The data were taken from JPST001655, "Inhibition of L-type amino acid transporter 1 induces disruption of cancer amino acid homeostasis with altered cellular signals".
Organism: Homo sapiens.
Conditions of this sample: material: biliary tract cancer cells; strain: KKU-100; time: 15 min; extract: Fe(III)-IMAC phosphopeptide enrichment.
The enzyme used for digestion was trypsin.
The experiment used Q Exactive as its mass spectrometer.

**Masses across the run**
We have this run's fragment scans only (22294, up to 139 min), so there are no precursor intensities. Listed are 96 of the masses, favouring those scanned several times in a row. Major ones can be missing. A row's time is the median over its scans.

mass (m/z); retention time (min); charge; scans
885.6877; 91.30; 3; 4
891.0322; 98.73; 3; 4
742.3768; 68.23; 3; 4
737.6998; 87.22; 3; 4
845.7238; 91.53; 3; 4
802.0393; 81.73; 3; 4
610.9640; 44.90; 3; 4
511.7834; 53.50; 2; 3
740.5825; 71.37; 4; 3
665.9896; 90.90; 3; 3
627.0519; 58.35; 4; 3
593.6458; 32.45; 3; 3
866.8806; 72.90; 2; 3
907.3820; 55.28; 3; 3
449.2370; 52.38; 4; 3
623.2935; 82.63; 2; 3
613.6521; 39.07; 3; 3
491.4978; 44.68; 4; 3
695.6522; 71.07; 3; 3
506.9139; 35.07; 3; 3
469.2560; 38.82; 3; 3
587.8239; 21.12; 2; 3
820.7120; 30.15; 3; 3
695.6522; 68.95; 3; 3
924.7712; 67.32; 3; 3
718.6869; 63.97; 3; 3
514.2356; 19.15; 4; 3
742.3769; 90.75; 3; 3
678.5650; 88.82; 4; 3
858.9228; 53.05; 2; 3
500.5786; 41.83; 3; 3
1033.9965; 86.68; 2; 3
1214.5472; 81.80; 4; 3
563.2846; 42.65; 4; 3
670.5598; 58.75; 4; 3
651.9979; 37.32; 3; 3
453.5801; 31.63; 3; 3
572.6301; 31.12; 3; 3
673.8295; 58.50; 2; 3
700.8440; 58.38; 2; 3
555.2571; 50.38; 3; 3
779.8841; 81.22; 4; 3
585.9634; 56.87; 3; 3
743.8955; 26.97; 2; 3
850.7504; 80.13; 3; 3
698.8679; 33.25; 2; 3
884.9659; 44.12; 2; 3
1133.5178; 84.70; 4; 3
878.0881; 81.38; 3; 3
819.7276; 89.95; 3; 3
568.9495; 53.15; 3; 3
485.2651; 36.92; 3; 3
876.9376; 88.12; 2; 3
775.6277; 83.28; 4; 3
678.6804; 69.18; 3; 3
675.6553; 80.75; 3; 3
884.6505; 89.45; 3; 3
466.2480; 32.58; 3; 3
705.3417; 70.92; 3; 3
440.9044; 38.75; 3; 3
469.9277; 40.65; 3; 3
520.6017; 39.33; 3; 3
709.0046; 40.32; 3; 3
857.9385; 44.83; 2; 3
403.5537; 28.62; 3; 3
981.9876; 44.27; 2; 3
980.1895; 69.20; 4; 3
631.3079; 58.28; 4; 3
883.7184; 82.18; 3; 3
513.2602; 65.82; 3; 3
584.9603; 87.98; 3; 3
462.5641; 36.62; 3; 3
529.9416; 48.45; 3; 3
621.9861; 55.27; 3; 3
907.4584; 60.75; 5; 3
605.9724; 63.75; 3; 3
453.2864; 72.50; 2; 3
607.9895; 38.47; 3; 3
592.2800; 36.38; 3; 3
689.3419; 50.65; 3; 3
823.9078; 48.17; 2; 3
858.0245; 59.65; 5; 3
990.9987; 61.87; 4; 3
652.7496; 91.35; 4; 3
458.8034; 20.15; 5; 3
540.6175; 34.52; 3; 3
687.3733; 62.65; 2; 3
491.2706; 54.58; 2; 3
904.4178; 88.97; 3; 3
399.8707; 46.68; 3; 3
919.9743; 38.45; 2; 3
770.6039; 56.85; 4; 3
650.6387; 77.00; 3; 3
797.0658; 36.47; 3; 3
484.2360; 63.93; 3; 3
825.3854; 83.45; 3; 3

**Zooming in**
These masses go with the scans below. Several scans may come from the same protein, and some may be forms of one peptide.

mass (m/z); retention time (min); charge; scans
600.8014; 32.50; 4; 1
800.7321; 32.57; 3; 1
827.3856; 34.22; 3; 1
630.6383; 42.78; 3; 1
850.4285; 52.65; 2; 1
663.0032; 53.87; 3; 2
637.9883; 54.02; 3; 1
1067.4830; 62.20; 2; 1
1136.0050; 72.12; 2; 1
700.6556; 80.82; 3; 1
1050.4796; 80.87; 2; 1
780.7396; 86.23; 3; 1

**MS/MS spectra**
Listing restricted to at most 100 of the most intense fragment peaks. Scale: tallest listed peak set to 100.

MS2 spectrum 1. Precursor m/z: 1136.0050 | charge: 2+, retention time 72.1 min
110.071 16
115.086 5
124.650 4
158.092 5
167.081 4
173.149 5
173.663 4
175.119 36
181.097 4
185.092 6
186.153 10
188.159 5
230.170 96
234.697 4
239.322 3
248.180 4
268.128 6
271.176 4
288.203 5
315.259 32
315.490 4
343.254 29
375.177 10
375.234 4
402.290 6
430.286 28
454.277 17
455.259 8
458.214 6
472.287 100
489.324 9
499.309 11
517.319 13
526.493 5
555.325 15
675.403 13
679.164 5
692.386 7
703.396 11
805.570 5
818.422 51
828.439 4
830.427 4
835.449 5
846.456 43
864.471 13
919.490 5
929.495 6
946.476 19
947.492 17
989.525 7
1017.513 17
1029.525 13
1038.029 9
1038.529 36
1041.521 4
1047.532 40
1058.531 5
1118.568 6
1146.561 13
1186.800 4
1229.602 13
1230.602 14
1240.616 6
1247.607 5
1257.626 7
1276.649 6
Annotated peaks: 175.119 = y(1) +R, 288.203 = y(2) +L, 375.234 = y(3) +S, 472.287 = y(4) +P, 343.254 = b(1) +[+229.1629]-L, 430.286 = b(2) +S, 517.319 = b(3) +S, 703.396 = b(4) +W, 818.422 = b(5) +D, 946.476 = b(6) +Q, 1017.513 = b(7) +A, 1146.561 = b(8) +E, 158.092 = y(1)-NH3, 271.176 = y(2)-NH3, 454.277 = y(4)-H2O, 455.259 = y(4)-NH3, 555.325 = y(5)-H3PO4, 692.386 = y(6)-H3PO4, 846.456 = y(8)-H3PO4, 499.309 = b(3)-H2O, 1229.602 = b(9)-H3PO4, 315.259 = a(1), 402.290 = a(2), 489.324 = a(3), 675.403 = a(4), 989.525 = a(7), 1118.568 = a(8), 167.081 = internal PS-H2O, 185.092 = internal PS, 110.071 = immonium H, 230.170 = intact tag, 1230.602 = b(9)-H3PO4 isotope
Candidate: [+229.1629]-LSSWDQAET[+79.9663]PGHT[+79.9663]PSLR, confident, 99%
Protein: Splicing factor 3B subunit 1 (SF3B1, O75533)

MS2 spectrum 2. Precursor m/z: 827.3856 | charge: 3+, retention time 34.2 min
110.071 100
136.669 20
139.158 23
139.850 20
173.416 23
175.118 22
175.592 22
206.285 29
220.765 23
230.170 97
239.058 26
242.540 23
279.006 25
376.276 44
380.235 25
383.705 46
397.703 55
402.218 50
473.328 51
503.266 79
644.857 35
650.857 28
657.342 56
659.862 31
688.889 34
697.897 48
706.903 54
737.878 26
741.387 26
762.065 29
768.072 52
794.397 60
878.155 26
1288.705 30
Annotated peaks: 376.276 = y(1) +K[+229.1629], 402.218 = b(2) +[+229.1629]-GD, 503.266 = b(3) +T, 657.342 = b(5) +PG, 794.397 = b(6) +H, 397.703 = b(6)^2+, 380.235 = y(5)-H3PO4^2+, 110.071 = immonium H, 230.170 = intact tag
Candidate: [+229.1629]-GDTPGHAT[+79.9663]PGHGGATSS[+79.9663]ARK[+229.1629], unlikely, 35% / [+229.1629]-GDTPGHAT[+79.9663]PGHGGATS[+79.9663]SARK[+229.1629], unlikely, 20% / [+229.1629]-GDTPGHATPGHGGAT[+79.9663]SS[+79.9663]ARK[+229.1629], unlikely, 15% / [+229.1629]-GDTPGHATPGHGGATS[+79.9663]S[+79.9663]ARK[+229.1629], unlikely, 10%
Same sequence; the site is what is uncertain.
Protein: Splicing factor 3B subunit 1 (SF3B1, O75533), if the peptide is right

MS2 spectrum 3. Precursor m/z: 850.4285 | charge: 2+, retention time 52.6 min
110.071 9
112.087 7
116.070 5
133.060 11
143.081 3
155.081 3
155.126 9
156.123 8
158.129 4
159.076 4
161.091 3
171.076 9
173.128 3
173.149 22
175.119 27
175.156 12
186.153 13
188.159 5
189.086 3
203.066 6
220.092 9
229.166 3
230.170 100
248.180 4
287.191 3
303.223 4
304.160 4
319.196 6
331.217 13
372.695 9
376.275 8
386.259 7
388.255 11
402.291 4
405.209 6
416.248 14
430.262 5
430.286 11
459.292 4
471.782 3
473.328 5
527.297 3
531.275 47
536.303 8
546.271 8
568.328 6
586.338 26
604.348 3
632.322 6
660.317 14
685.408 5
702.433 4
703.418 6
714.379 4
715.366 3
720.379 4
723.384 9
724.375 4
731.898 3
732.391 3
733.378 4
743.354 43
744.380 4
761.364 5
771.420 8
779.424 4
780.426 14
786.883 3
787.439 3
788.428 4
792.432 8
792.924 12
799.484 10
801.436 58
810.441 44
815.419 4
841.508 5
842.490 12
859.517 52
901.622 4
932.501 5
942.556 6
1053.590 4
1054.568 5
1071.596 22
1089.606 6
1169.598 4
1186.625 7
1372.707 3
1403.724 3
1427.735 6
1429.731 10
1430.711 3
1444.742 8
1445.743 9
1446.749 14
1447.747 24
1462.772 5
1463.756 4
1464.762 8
Annotated peaks: 175.119 = y(1) +R, 304.160 = y(2) +E, 405.209 = y(3) +T, 859.517 = y(5) +PK[+229.1629], 430.262 = y(5)^2+, 416.248 = b(1) +[+229.1629]-W, 531.275 = b(2) +D, 660.317 = b(3) +E, 841.508 = y(5)-H2O, 842.490 = y(5)-NH3, 942.556 = y(6)-H3PO4, 471.782 = y(6)-H3PO4^2+, 1071.596 = y(7)-H3PO4, 536.303 = y(7)-H3PO4^2+, 1186.625 = y(8)-H3PO4, 743.354 = b(4)-H3PO4, 714.379 = b(8)-H3PO4^2+, 388.255 = a(1), 632.322 = a(3), 801.436 = precursor-H3PO4^2+, 685.408 = internal PK[+229.1629]TE, 112.087 = immonium R-NH3, 230.170 = intact tag
Candidate: [+229.1629]-WDET[+79.9663]PK[+229.1629]TER, confident, 99%
Protein: Splicing factor 3B subunit 1 (SF3B1, O75533)

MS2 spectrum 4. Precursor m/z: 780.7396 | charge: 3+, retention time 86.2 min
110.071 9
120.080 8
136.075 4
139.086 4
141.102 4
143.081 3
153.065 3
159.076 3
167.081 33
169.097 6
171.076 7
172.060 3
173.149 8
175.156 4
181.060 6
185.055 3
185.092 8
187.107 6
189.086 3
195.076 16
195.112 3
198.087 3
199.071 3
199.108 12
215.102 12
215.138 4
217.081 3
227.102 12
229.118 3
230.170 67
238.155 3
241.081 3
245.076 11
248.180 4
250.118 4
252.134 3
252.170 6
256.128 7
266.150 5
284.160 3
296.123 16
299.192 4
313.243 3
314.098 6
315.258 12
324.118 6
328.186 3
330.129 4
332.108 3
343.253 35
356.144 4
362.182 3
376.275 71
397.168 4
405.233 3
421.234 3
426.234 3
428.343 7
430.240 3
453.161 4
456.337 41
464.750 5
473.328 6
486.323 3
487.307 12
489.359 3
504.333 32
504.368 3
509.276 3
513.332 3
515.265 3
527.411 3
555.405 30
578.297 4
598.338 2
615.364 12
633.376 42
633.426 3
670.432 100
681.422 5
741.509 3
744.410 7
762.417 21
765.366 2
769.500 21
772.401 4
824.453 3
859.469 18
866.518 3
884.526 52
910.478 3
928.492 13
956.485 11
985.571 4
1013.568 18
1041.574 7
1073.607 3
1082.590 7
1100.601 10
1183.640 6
Annotated peaks: 376.275 = y(1) +K[+229.1629], 504.333 = y(2) +Q, 633.376 = y(3) +E, 762.417 = y(4) +E, 859.469 = y(5) +P, 430.240 = y(5)^2+, 343.253 = b(1) +[+229.1629]-L, 456.337 = b(2) +L, 555.405 = b(3) +V, 670.432 = b(4) +D, 769.500 = b(5) +V, 884.526 = b(6) +D, 1013.568 = b(7) +E, 1100.601 = b(8) +S, 486.323 = y(2)-H2O, 487.307 = y(2)-NH3, 615.364 = y(3)-H2O, 744.410 = y(4)-H2O, 421.234 = y(5)-H2O^2+, 928.492 = y(6)-H3PO4, 464.750 = y(6)-H3PO4^2+, 1041.574 = y(7)-H3PO4, 866.518 = b(6)-H2O, 1082.590 = b(8)-H2O, 1183.640 = b(9)-H2O, 315.258 = a(1), 428.343 = a(2), 527.411 = a(3), 741.509 = a(5), 985.571 = a(7), 171.076 = internal ST-H2O, 187.107 = internal VD-CO, 189.086 = internal ST, 199.071 = internal ES-H2O, 199.108 = internal PE-CO, 215.102 = internal VD, 215.138 = internal TL, 217.081 = internal ES, 227.102 = internal PE, 245.076 = internal DE, 314.098 = internal DES-H2O, 328.186 = internal LVD, 330.129 = internal DVD, 332.108 = internal DES, 356.144 = internal PEE, 230.170 = intact tag
Candidate: [+229.1629]-LLVDVDESTLS[+79.9663]PEEQK[+229.1629], confident, 99%
Protein: Splicing factor 3B subunit 1 (SF3B1, O75533)

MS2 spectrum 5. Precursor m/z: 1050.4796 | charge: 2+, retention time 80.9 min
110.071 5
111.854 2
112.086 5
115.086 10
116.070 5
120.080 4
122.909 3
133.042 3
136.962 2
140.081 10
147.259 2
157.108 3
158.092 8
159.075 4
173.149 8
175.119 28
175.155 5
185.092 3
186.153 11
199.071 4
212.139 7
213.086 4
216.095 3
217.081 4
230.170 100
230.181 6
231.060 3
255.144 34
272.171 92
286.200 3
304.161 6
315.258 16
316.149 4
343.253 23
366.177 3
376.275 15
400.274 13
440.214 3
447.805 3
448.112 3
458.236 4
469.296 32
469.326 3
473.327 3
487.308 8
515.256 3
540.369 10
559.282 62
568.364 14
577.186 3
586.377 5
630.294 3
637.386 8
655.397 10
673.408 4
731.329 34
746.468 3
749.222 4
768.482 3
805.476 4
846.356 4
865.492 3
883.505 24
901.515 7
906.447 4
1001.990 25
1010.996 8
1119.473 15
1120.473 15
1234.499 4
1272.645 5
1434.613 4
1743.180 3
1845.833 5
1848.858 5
Annotated peaks: 175.119 = y(1) +R, 272.171 = y(2) +P, 458.236 = y(4) +GE, 559.282 = y(5) +T, 731.329 = y(7) +GD, 846.356 = y(8) +D, 1119.473 = y(10) +LC[+57.0215], 1234.499 = y(11) +D, 343.253 = b(1) +[+229.1629]-L, 400.274 = b(2) +G, 487.308 = b(3) +S, 586.377 = b(4) +V, 157.108 = y(1)-H2O, 158.092 = y(1)-NH3, 255.144 = y(2)-NH3, 469.296 = b(3)-H2O, 568.364 = b(4)-H2O, 655.397 = b(5)-H3PO4, 768.482 = b(6)-H3PO4, 883.505 = b(7)-H3PO4, 315.258 = a(1), 159.075 = internal TG, 199.071 = internal DT-H2O, 217.081 = internal DT, 448.112 = internal C[+57.0215]DGD, 112.086 = immonium R-NH3, 133.042 = immonium C(cam), 230.170 = intact tag, 1120.473 = y(10) isotope
Candidate: [+229.1629]-LGSVS[+79.9663]LDLC[+57.0215]DGDTGEPR, likely, 70% / [+229.1629]-LGS[+79.9663]VSLDLC[+57.0215]DGDTGEPR, unlikely, 25%
Same sequence; the site is what is uncertain.
Protein: eEF1A lysine and N-terminal methyltransferase (METTL13, Q8N6R0)

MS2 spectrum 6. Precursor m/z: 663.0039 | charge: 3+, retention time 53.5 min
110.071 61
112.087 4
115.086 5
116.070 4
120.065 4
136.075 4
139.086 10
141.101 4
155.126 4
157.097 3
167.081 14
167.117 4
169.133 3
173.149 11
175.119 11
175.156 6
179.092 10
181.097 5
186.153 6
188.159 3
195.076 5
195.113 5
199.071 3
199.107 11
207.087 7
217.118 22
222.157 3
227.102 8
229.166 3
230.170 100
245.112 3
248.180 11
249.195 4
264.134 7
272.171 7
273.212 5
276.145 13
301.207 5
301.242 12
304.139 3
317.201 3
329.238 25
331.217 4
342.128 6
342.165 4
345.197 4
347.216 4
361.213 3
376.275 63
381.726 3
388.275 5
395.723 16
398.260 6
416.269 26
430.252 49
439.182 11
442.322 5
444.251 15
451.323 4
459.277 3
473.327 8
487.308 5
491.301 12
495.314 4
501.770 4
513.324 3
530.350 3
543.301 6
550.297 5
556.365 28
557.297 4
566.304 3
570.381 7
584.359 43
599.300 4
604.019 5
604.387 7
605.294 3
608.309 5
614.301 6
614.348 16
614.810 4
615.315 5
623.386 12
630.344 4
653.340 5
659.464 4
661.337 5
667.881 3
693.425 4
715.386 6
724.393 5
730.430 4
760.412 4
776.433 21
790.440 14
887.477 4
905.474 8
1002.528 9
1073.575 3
Annotated peaks: 376.275 = y(1) +K[+229.1629], 491.301 = y(2) +D, 604.387 = y(3) +L, 776.433 = y(5) +N[+0.9840]G, 905.474 = y(6) +E, 1002.528 = y(7) +P, 501.770 = y(7)^2+, 550.297 = y(8)^2+ +P, 329.238 = b(1) +[+229.1629]-V, 416.269 = b(2) +S, 513.324 = b(3) +P, 584.359 = b(4) +A, 361.213 = b(5)^2+ +H, 653.340 = y(10)-H3PO4^2+, 398.260 = b(2)-H2O, 495.314 = b(3)-H2O, 790.440 = b(6)-H3PO4, 395.723 = b(6)-H3PO4^2+, 444.251 = b(7)-H3PO4^2+, 557.297 = b(9)-H3PO4^2+, 614.810 = b(10)-H3PO4^2+, 301.242 = a(1), 388.275 = a(2), 556.365 = a(4), 630.344 = precursor-H3PO4^3+, 342.128 = internal PEN[+0.9840], 439.182 = internal PPEN[+0.9840], 110.071 = immonium H, 230.170 = intact tag, 615.315 = b(10)-H3PO4^2+ isotope
Candidate: [+229.1629]-VSPAHS[+79.9663]PPEN[+0.9840]GLDK[+229.1629], probable, 90%
Protein: Transducin-like enhancer protein 3 (TLE3, Q04726)

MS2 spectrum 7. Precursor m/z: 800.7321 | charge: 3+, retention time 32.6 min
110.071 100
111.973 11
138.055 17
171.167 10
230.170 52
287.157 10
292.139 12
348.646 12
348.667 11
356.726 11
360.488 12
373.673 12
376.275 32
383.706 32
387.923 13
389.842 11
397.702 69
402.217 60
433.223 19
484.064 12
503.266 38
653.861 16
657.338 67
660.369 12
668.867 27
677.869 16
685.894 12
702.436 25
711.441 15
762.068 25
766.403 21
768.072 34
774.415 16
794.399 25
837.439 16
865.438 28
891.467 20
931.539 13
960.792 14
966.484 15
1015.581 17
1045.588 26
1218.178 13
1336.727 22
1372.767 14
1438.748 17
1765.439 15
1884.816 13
Annotated peaks: 376.275 = y(1) +K[+229.1629], 402.217 = b(2) +[+229.1629]-GD, 503.266 = b(3) +T, 657.338 = b(5) +PG, 794.399 = b(6) +H, 397.702 = b(6)^2+, 865.438 = b(7) +A, 433.223 = b(7)^2+, 966.484 = b(8) +T, 931.539 = y(7)-H3PO4, 1045.588 = y(9)-H3PO4, 1336.727 = y(12)-H3PO4, 668.867 = y(12)-H3PO4^2+, 766.403 = a(6), 837.439 = a(7), 768.072 = precursor-H3PO4^3+, 292.139 = internal PGH, 110.071 = immonium H, 230.170 = intact tag
Candidate: [+229.1629]-GDTPGHATPGHGGATSS[+79.9663]ARK[+229.1629], possible, 45% / [+229.1629]-GDTPGHATPGHGGATS[+79.9663]SARK[+229.1629], unlikely, 30% / [+229.1629]-GDTPGHATPGHGGAT[+79.9663]SSARK[+229.1629], unlikely, 15%
Same sequence; the site is what is uncertain.
Protein: Splicing factor 3B subunit 1 (SF3B1, O75533)

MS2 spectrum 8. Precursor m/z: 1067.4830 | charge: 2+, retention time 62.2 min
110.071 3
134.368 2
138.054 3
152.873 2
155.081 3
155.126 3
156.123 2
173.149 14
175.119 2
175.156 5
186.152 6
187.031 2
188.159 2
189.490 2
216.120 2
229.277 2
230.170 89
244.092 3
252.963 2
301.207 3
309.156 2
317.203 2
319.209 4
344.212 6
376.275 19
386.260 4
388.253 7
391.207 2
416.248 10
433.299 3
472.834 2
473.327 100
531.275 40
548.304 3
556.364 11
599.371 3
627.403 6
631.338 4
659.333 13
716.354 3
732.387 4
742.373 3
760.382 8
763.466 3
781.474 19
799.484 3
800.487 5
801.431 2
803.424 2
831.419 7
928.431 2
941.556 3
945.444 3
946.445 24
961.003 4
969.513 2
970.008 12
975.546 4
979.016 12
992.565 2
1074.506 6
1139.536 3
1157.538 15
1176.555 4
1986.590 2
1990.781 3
Annotated peaks: 376.275 = y(1) +K[+229.1629], 473.327 = y(2) +P, 416.248 = b(1) +[+229.1629]-W, 531.275 = b(2) +D, 659.333 = b(3) +Q, 760.382 = b(4) +T, 831.419 = b(5) +A, 946.445 = b(6) +D, 1074.506 = b(7) +Q, 556.364 = y(3)-H3PO4, 627.403 = y(4)-H3PO4, 781.474 = y(6)-H3PO4, 742.373 = b(4)-H2O, 928.431 = b(6)-H2O, 1157.538 = b(8)-H3PO4, 388.253 = a(1), 631.338 = a(3), 732.387 = a(4), 803.424 = a(5), 155.081 = internal PG, 244.092 = internal DQ, 230.170 = intact tag
Candidate: [+229.1629]-WDQTADQT[+79.9663]PGAT[+79.9663]PK[+229.1629], confident, 99%
Protein: Splicing factor 3B subunit 1 (SF3B1, O75533)

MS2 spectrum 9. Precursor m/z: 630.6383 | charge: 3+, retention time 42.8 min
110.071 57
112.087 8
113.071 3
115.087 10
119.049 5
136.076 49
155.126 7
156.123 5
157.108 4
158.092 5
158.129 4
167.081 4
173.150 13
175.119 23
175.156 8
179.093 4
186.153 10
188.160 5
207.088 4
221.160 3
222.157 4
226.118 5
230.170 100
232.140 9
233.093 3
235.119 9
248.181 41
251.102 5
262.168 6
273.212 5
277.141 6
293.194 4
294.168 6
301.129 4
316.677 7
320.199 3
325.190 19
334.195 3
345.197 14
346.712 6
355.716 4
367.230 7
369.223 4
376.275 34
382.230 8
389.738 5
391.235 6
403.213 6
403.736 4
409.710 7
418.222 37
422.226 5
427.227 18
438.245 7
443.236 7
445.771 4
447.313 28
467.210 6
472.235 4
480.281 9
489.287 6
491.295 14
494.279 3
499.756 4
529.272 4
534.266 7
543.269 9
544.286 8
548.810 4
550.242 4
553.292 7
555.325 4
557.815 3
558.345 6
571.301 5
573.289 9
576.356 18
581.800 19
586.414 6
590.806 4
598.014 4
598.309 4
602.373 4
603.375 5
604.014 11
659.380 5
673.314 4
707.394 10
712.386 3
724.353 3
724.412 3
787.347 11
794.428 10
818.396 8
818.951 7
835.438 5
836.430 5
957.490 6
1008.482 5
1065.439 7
Annotated peaks: 376.275 = y(1) +K[+229.1629], 447.313 = y(2) +A, 576.356 = y(3) +E, 707.394 = y(4) +M, 794.428 = y(5) +S, 957.490 = y(6) +Y, 367.230 = b(1) +[+229.1629]-H, 262.168 = b(2)^2+ +R, 467.210 = b(6)^2+, 558.345 = y(3)-H2O, 345.197 = y(4)-H2O^2+, 325.190 = b(4)-H3PO4^2+, 835.438 = b(6)-H3PO4, 418.222 = b(6)-H3PO4^2+, 499.756 = b(7)-H3PO4^2+, 543.269 = b(8)-H3PO4^2+, 673.314 = b(10)-H3PO4^2+, 110.071 = immonium H, 112.087 = immonium R-NH3, 136.076 = immonium Y, 230.170 = intact tag
Candidate: [+229.1629]-HRGS[+79.9663]ADYSMEAK[+229.1629], confident, 99%
Protein: Transducin-like enhancer protein 3 (TLE3, Q04726)

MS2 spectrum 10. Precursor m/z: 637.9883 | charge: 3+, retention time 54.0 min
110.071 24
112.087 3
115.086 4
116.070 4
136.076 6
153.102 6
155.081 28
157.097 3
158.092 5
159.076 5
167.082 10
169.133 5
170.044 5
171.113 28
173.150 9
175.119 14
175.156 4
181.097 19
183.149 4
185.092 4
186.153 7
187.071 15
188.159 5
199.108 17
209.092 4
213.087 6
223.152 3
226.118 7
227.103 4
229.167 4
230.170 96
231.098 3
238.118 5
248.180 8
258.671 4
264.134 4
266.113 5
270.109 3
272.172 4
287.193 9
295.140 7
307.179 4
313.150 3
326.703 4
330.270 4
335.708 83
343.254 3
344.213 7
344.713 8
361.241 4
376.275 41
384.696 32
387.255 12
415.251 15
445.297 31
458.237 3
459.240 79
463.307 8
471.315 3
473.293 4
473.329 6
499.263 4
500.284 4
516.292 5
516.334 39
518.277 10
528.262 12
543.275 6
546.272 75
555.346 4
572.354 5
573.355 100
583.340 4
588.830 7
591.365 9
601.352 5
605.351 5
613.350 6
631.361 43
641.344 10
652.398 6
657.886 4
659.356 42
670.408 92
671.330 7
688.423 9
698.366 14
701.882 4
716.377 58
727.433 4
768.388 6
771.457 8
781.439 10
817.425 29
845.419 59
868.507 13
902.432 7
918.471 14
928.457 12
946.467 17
Annotated peaks: 376.275 = y(1) +K[+229.1629], 543.275 = y(2) +S[+79.9663], 671.330 = y(4) +GA, 768.388 = y(5) +P, 384.696 = y(5)^2+, 287.193 = b(1) +[+229.1629]-G, 344.213 = b(2) +G, 459.240 = b(3) +D, 546.272 = b(4) +S, 659.356 = b(5) +I, 716.377 = b(6) +G, 845.419 = b(7) +E, 946.467 = b(8) +T, 445.297 = y(2)-H3PO4, 223.152 = y(2)-H3PO4^2+, 516.334 = y(3)-H3PO4, 258.671 = y(3)-H3PO4^2+, 573.355 = y(4)-H3PO4, 670.408 = y(5)-H3PO4, 335.708 = y(5)-H3PO4^2+, 771.457 = y(6)-H3PO4, 868.507 = y(7)-H3PO4, 528.262 = b(4)-H2O, 641.344 = b(5)-H2O, 698.366 = b(6)-H2O, 928.457 = b(8)-H2O, 518.277 = a(4), 631.361 = a(5), 817.425 = a(7), 918.471 = a(8), 155.081 = internal PG, 159.076 = internal GE-CO, 171.113 = internal IG, 181.097 = internal TP-H2O, 187.071 = internal GE, 199.108 = internal TP, 213.087 = internal ET-H2O, 226.118 = internal PGA, 231.098 = internal ET, 230.170 = intact tag
Candidate: [+229.1629]-GGDSIGETPTPGAS[+79.9663]K[+229.1629], confident, 99%
Protein: Splicing factor 3B subunit 1 (SF3B1, O75533)

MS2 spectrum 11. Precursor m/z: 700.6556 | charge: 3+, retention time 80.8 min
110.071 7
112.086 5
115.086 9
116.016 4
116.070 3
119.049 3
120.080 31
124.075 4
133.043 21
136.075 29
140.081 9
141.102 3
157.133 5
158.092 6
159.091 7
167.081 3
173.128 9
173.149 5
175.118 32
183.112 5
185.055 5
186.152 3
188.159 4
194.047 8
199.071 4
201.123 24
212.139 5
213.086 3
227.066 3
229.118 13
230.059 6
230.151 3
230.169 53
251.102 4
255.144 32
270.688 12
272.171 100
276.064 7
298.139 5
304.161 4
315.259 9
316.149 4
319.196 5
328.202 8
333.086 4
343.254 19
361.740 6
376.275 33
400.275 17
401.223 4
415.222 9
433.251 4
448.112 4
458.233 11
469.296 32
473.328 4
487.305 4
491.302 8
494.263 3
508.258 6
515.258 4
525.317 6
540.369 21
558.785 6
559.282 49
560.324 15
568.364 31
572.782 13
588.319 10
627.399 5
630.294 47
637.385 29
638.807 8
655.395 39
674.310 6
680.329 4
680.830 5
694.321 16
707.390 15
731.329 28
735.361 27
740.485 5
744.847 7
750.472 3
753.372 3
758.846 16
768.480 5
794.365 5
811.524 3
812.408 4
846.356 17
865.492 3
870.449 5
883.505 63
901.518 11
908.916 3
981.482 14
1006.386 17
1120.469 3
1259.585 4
Annotated peaks: 175.118 = y(1) +R, 272.171 = y(2) +P, 458.233 = y(4) +GE, 559.282 = y(5) +T, 674.310 = y(6) +D, 731.329 = y(7) +G, 846.356 = y(8) +D, 1006.386 = y(9) +C[+57.0215], 343.254 = b(1) +[+229.1629]-L, 400.275 = b(2) +G, 753.372 = b(5) +S[+79.9663]VS, 981.482 = b(7) +LD, 158.092 = y(1)-NH3, 255.144 = y(2)-NH3, 469.296 = b(3)-H3PO4, 568.364 = b(4)-H3PO4, 655.395 = b(5)-H3PO4, 735.361 = b(5)-H2O, 768.480 = b(6)-H3PO4, 883.505 = b(7)-H3PO4, 315.259 = a(1), 173.128 = internal SL-CO, 183.112 = internal SL-H2O, 201.123 = internal SL, 229.118 = internal LD, 276.064 = internal C[+57.0215]D, 298.139 = internal SLD-H2O, 316.149 = internal SLD, 333.086 = internal C[+57.0215]DG, 448.112 = internal C[+57.0215]DGD, 112.086 = immonium R-NH3, 133.043 = immonium C(cam), 230.169 = intact tag
Candidate: [+229.1629]-LGS[+79.9663]VSLDLC[+57.0215]DGDTGEPR, likely, 80% / [+229.1629]-LGSVS[+79.9663]LDLC[+57.0215]DGDTGEPR, unlikely, 20%
Same sequence; the site is what is uncertain.
Protein: eEF1A lysine and N-terminal methyltransferase (METTL13, Q8N6R0)

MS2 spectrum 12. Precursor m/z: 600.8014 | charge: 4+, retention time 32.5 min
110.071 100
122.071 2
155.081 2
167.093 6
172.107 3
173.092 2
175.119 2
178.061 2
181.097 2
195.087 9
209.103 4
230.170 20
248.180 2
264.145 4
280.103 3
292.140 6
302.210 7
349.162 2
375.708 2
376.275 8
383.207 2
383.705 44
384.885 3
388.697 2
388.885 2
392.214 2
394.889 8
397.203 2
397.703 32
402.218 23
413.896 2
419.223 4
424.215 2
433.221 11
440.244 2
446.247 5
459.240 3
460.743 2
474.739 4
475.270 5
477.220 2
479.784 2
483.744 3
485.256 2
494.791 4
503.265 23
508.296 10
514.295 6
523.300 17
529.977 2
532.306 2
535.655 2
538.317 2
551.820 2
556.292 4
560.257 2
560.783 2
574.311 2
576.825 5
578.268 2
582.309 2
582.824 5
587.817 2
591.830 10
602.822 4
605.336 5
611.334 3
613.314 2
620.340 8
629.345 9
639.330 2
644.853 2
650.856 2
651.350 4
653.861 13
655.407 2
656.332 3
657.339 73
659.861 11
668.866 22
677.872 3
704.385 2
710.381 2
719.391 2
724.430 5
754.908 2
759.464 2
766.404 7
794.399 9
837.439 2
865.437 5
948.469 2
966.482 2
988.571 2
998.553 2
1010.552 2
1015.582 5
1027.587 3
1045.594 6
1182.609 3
Annotated peaks: 376.275 = y(1) +K[+229.1629], 302.210 = y(3)^2+ +AR, 402.218 = b(2) +[+229.1629]-GD, 503.265 = b(3) +T, 657.339 = b(5) +PG, 794.399 = b(6) +H, 397.703 = b(6)^2+, 865.437 = b(7) +A, 433.221 = b(7)^2+, 966.482 = b(8) +T, 483.744 = b(8)^2+, 560.783 = b(10)^2+ +PG, 759.464 = y(5)-H3PO4, 988.571 = y(8)-H3PO4, 494.791 = y(8)-H3PO4^2+, 1045.594 = y(9)-H3PO4, 523.300 = y(9)-H3PO4^2+, 591.830 = y(10)-H3PO4^2+, 620.340 = y(11)-H3PO4^2+, 668.866 = y(12)-H3PO4^2+, 719.391 = y(13)-H3PO4^2+, 754.908 = y(14)-H3PO4^2+, 485.256 = b(3)-H2O, 582.309 = b(4)-H2O, 639.330 = b(5)-H2O, 388.697 = b(6)-H2O^2+, 424.215 = b(7)-H2O^2+, 948.469 = b(8)-H2O, 474.739 = b(8)-H2O^2+, 475.270 = a(3), 629.345 = a(5), 766.404 = a(6), 837.439 = a(7), 155.081 = internal PG, 167.093 = internal GH-CO, 173.092 = internal AT, 195.087 = internal GH, 209.103 = internal HA, 292.140 = internal PGH, 349.162 = internal PGHG, 477.220 = internal PGHGGA, 110.071 = immonium H, 230.170 = intact tag
Candidate: [+229.1629]-GDTPGHATPGHGGATSS[+79.9663]ARK[+229.1629], possible, 60% / [+229.1629]-GDTPGHATPGHGGATS[+79.9663]SARK[+229.1629], unlikely, 25% / [+229.1629]-GDTPGHATPGHGGAT[+79.9663]SSARK[+229.1629], unlikely, 15%
Same sequence; the site is what is uncertain.
Protein: Splicing factor 3B subunit 1 (SF3B1, O75533)

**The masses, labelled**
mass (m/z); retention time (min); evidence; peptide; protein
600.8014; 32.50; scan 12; [+229.1629]-GDTPGHATPGHGGATSS[+79.9663]ARK[+229.1629] (site uncertain); SF3B1
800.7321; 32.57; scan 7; [+229.1629]-GDTPGHATPGHGGATSS[+79.9663]ARK[+229.1629] (site uncertain); SF3B1
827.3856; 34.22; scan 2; [+229.1629]-GDTPGHAT[+79.9663]PGHGGATSS[+79.9663]ARK[+229.1629] (only a guess); SF3B1, if the peptide is right
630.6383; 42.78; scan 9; [+229.1629]-HRGS[+79.9663]ADYSMEAK[+229.1629]; TLE3
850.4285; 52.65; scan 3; [+229.1629]-WDET[+79.9663]PK[+229.1629]TER; SF3B1
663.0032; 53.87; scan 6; [+229.1629]-VSPAHS[+79.9663]PPEN[+0.9840]GLDK[+229.1629]; TLE3
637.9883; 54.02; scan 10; [+229.1629]-GGDSIGETPTPGAS[+79.9663]K[+229.1629]; SF3B1
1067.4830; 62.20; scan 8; [+229.1629]-WDQTADQT[+79.9663]PGAT[+79.9663]PK[+229.1629]; SF3B1
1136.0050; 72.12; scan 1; [+229.1629]-LSSWDQAET[+79.9663]PGHT[+79.9663]PSLR; SF3B1
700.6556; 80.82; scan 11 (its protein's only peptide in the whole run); [+229.1629]-LGS[+79.9663]VSLDLC[+57.0215]DGDTGEPR (site uncertain); METTL13 (rests on one peptide)
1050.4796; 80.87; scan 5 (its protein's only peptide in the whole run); [+229.1629]-LGSVS[+79.9663]LDLC[+57.0215]DGDTGEPR (site uncertain); METTL13 (rests on one peptide)
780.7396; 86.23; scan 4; [+229.1629]-LLVDVDESTLS[+79.9663]PEEQK[+229.1629]; SF3B1

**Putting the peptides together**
- Scans 1, 3, 4, 7, 8, 10 and 12: 6 peptides of Splicing factor 3B subunit 1 (SF3B1, O75533). These scans cover residues 200-213, 215-231, 271-290, 293-301, 319-333 and 478-493 of its 1304 residues. Scan 2 may belong here too.
- Scans 6 and 9: 2 peptides of Transducin-like enhancer protein 3 (TLE3, Q04726). These scans cover residues 214-225 and 262-275 of its 772 residues.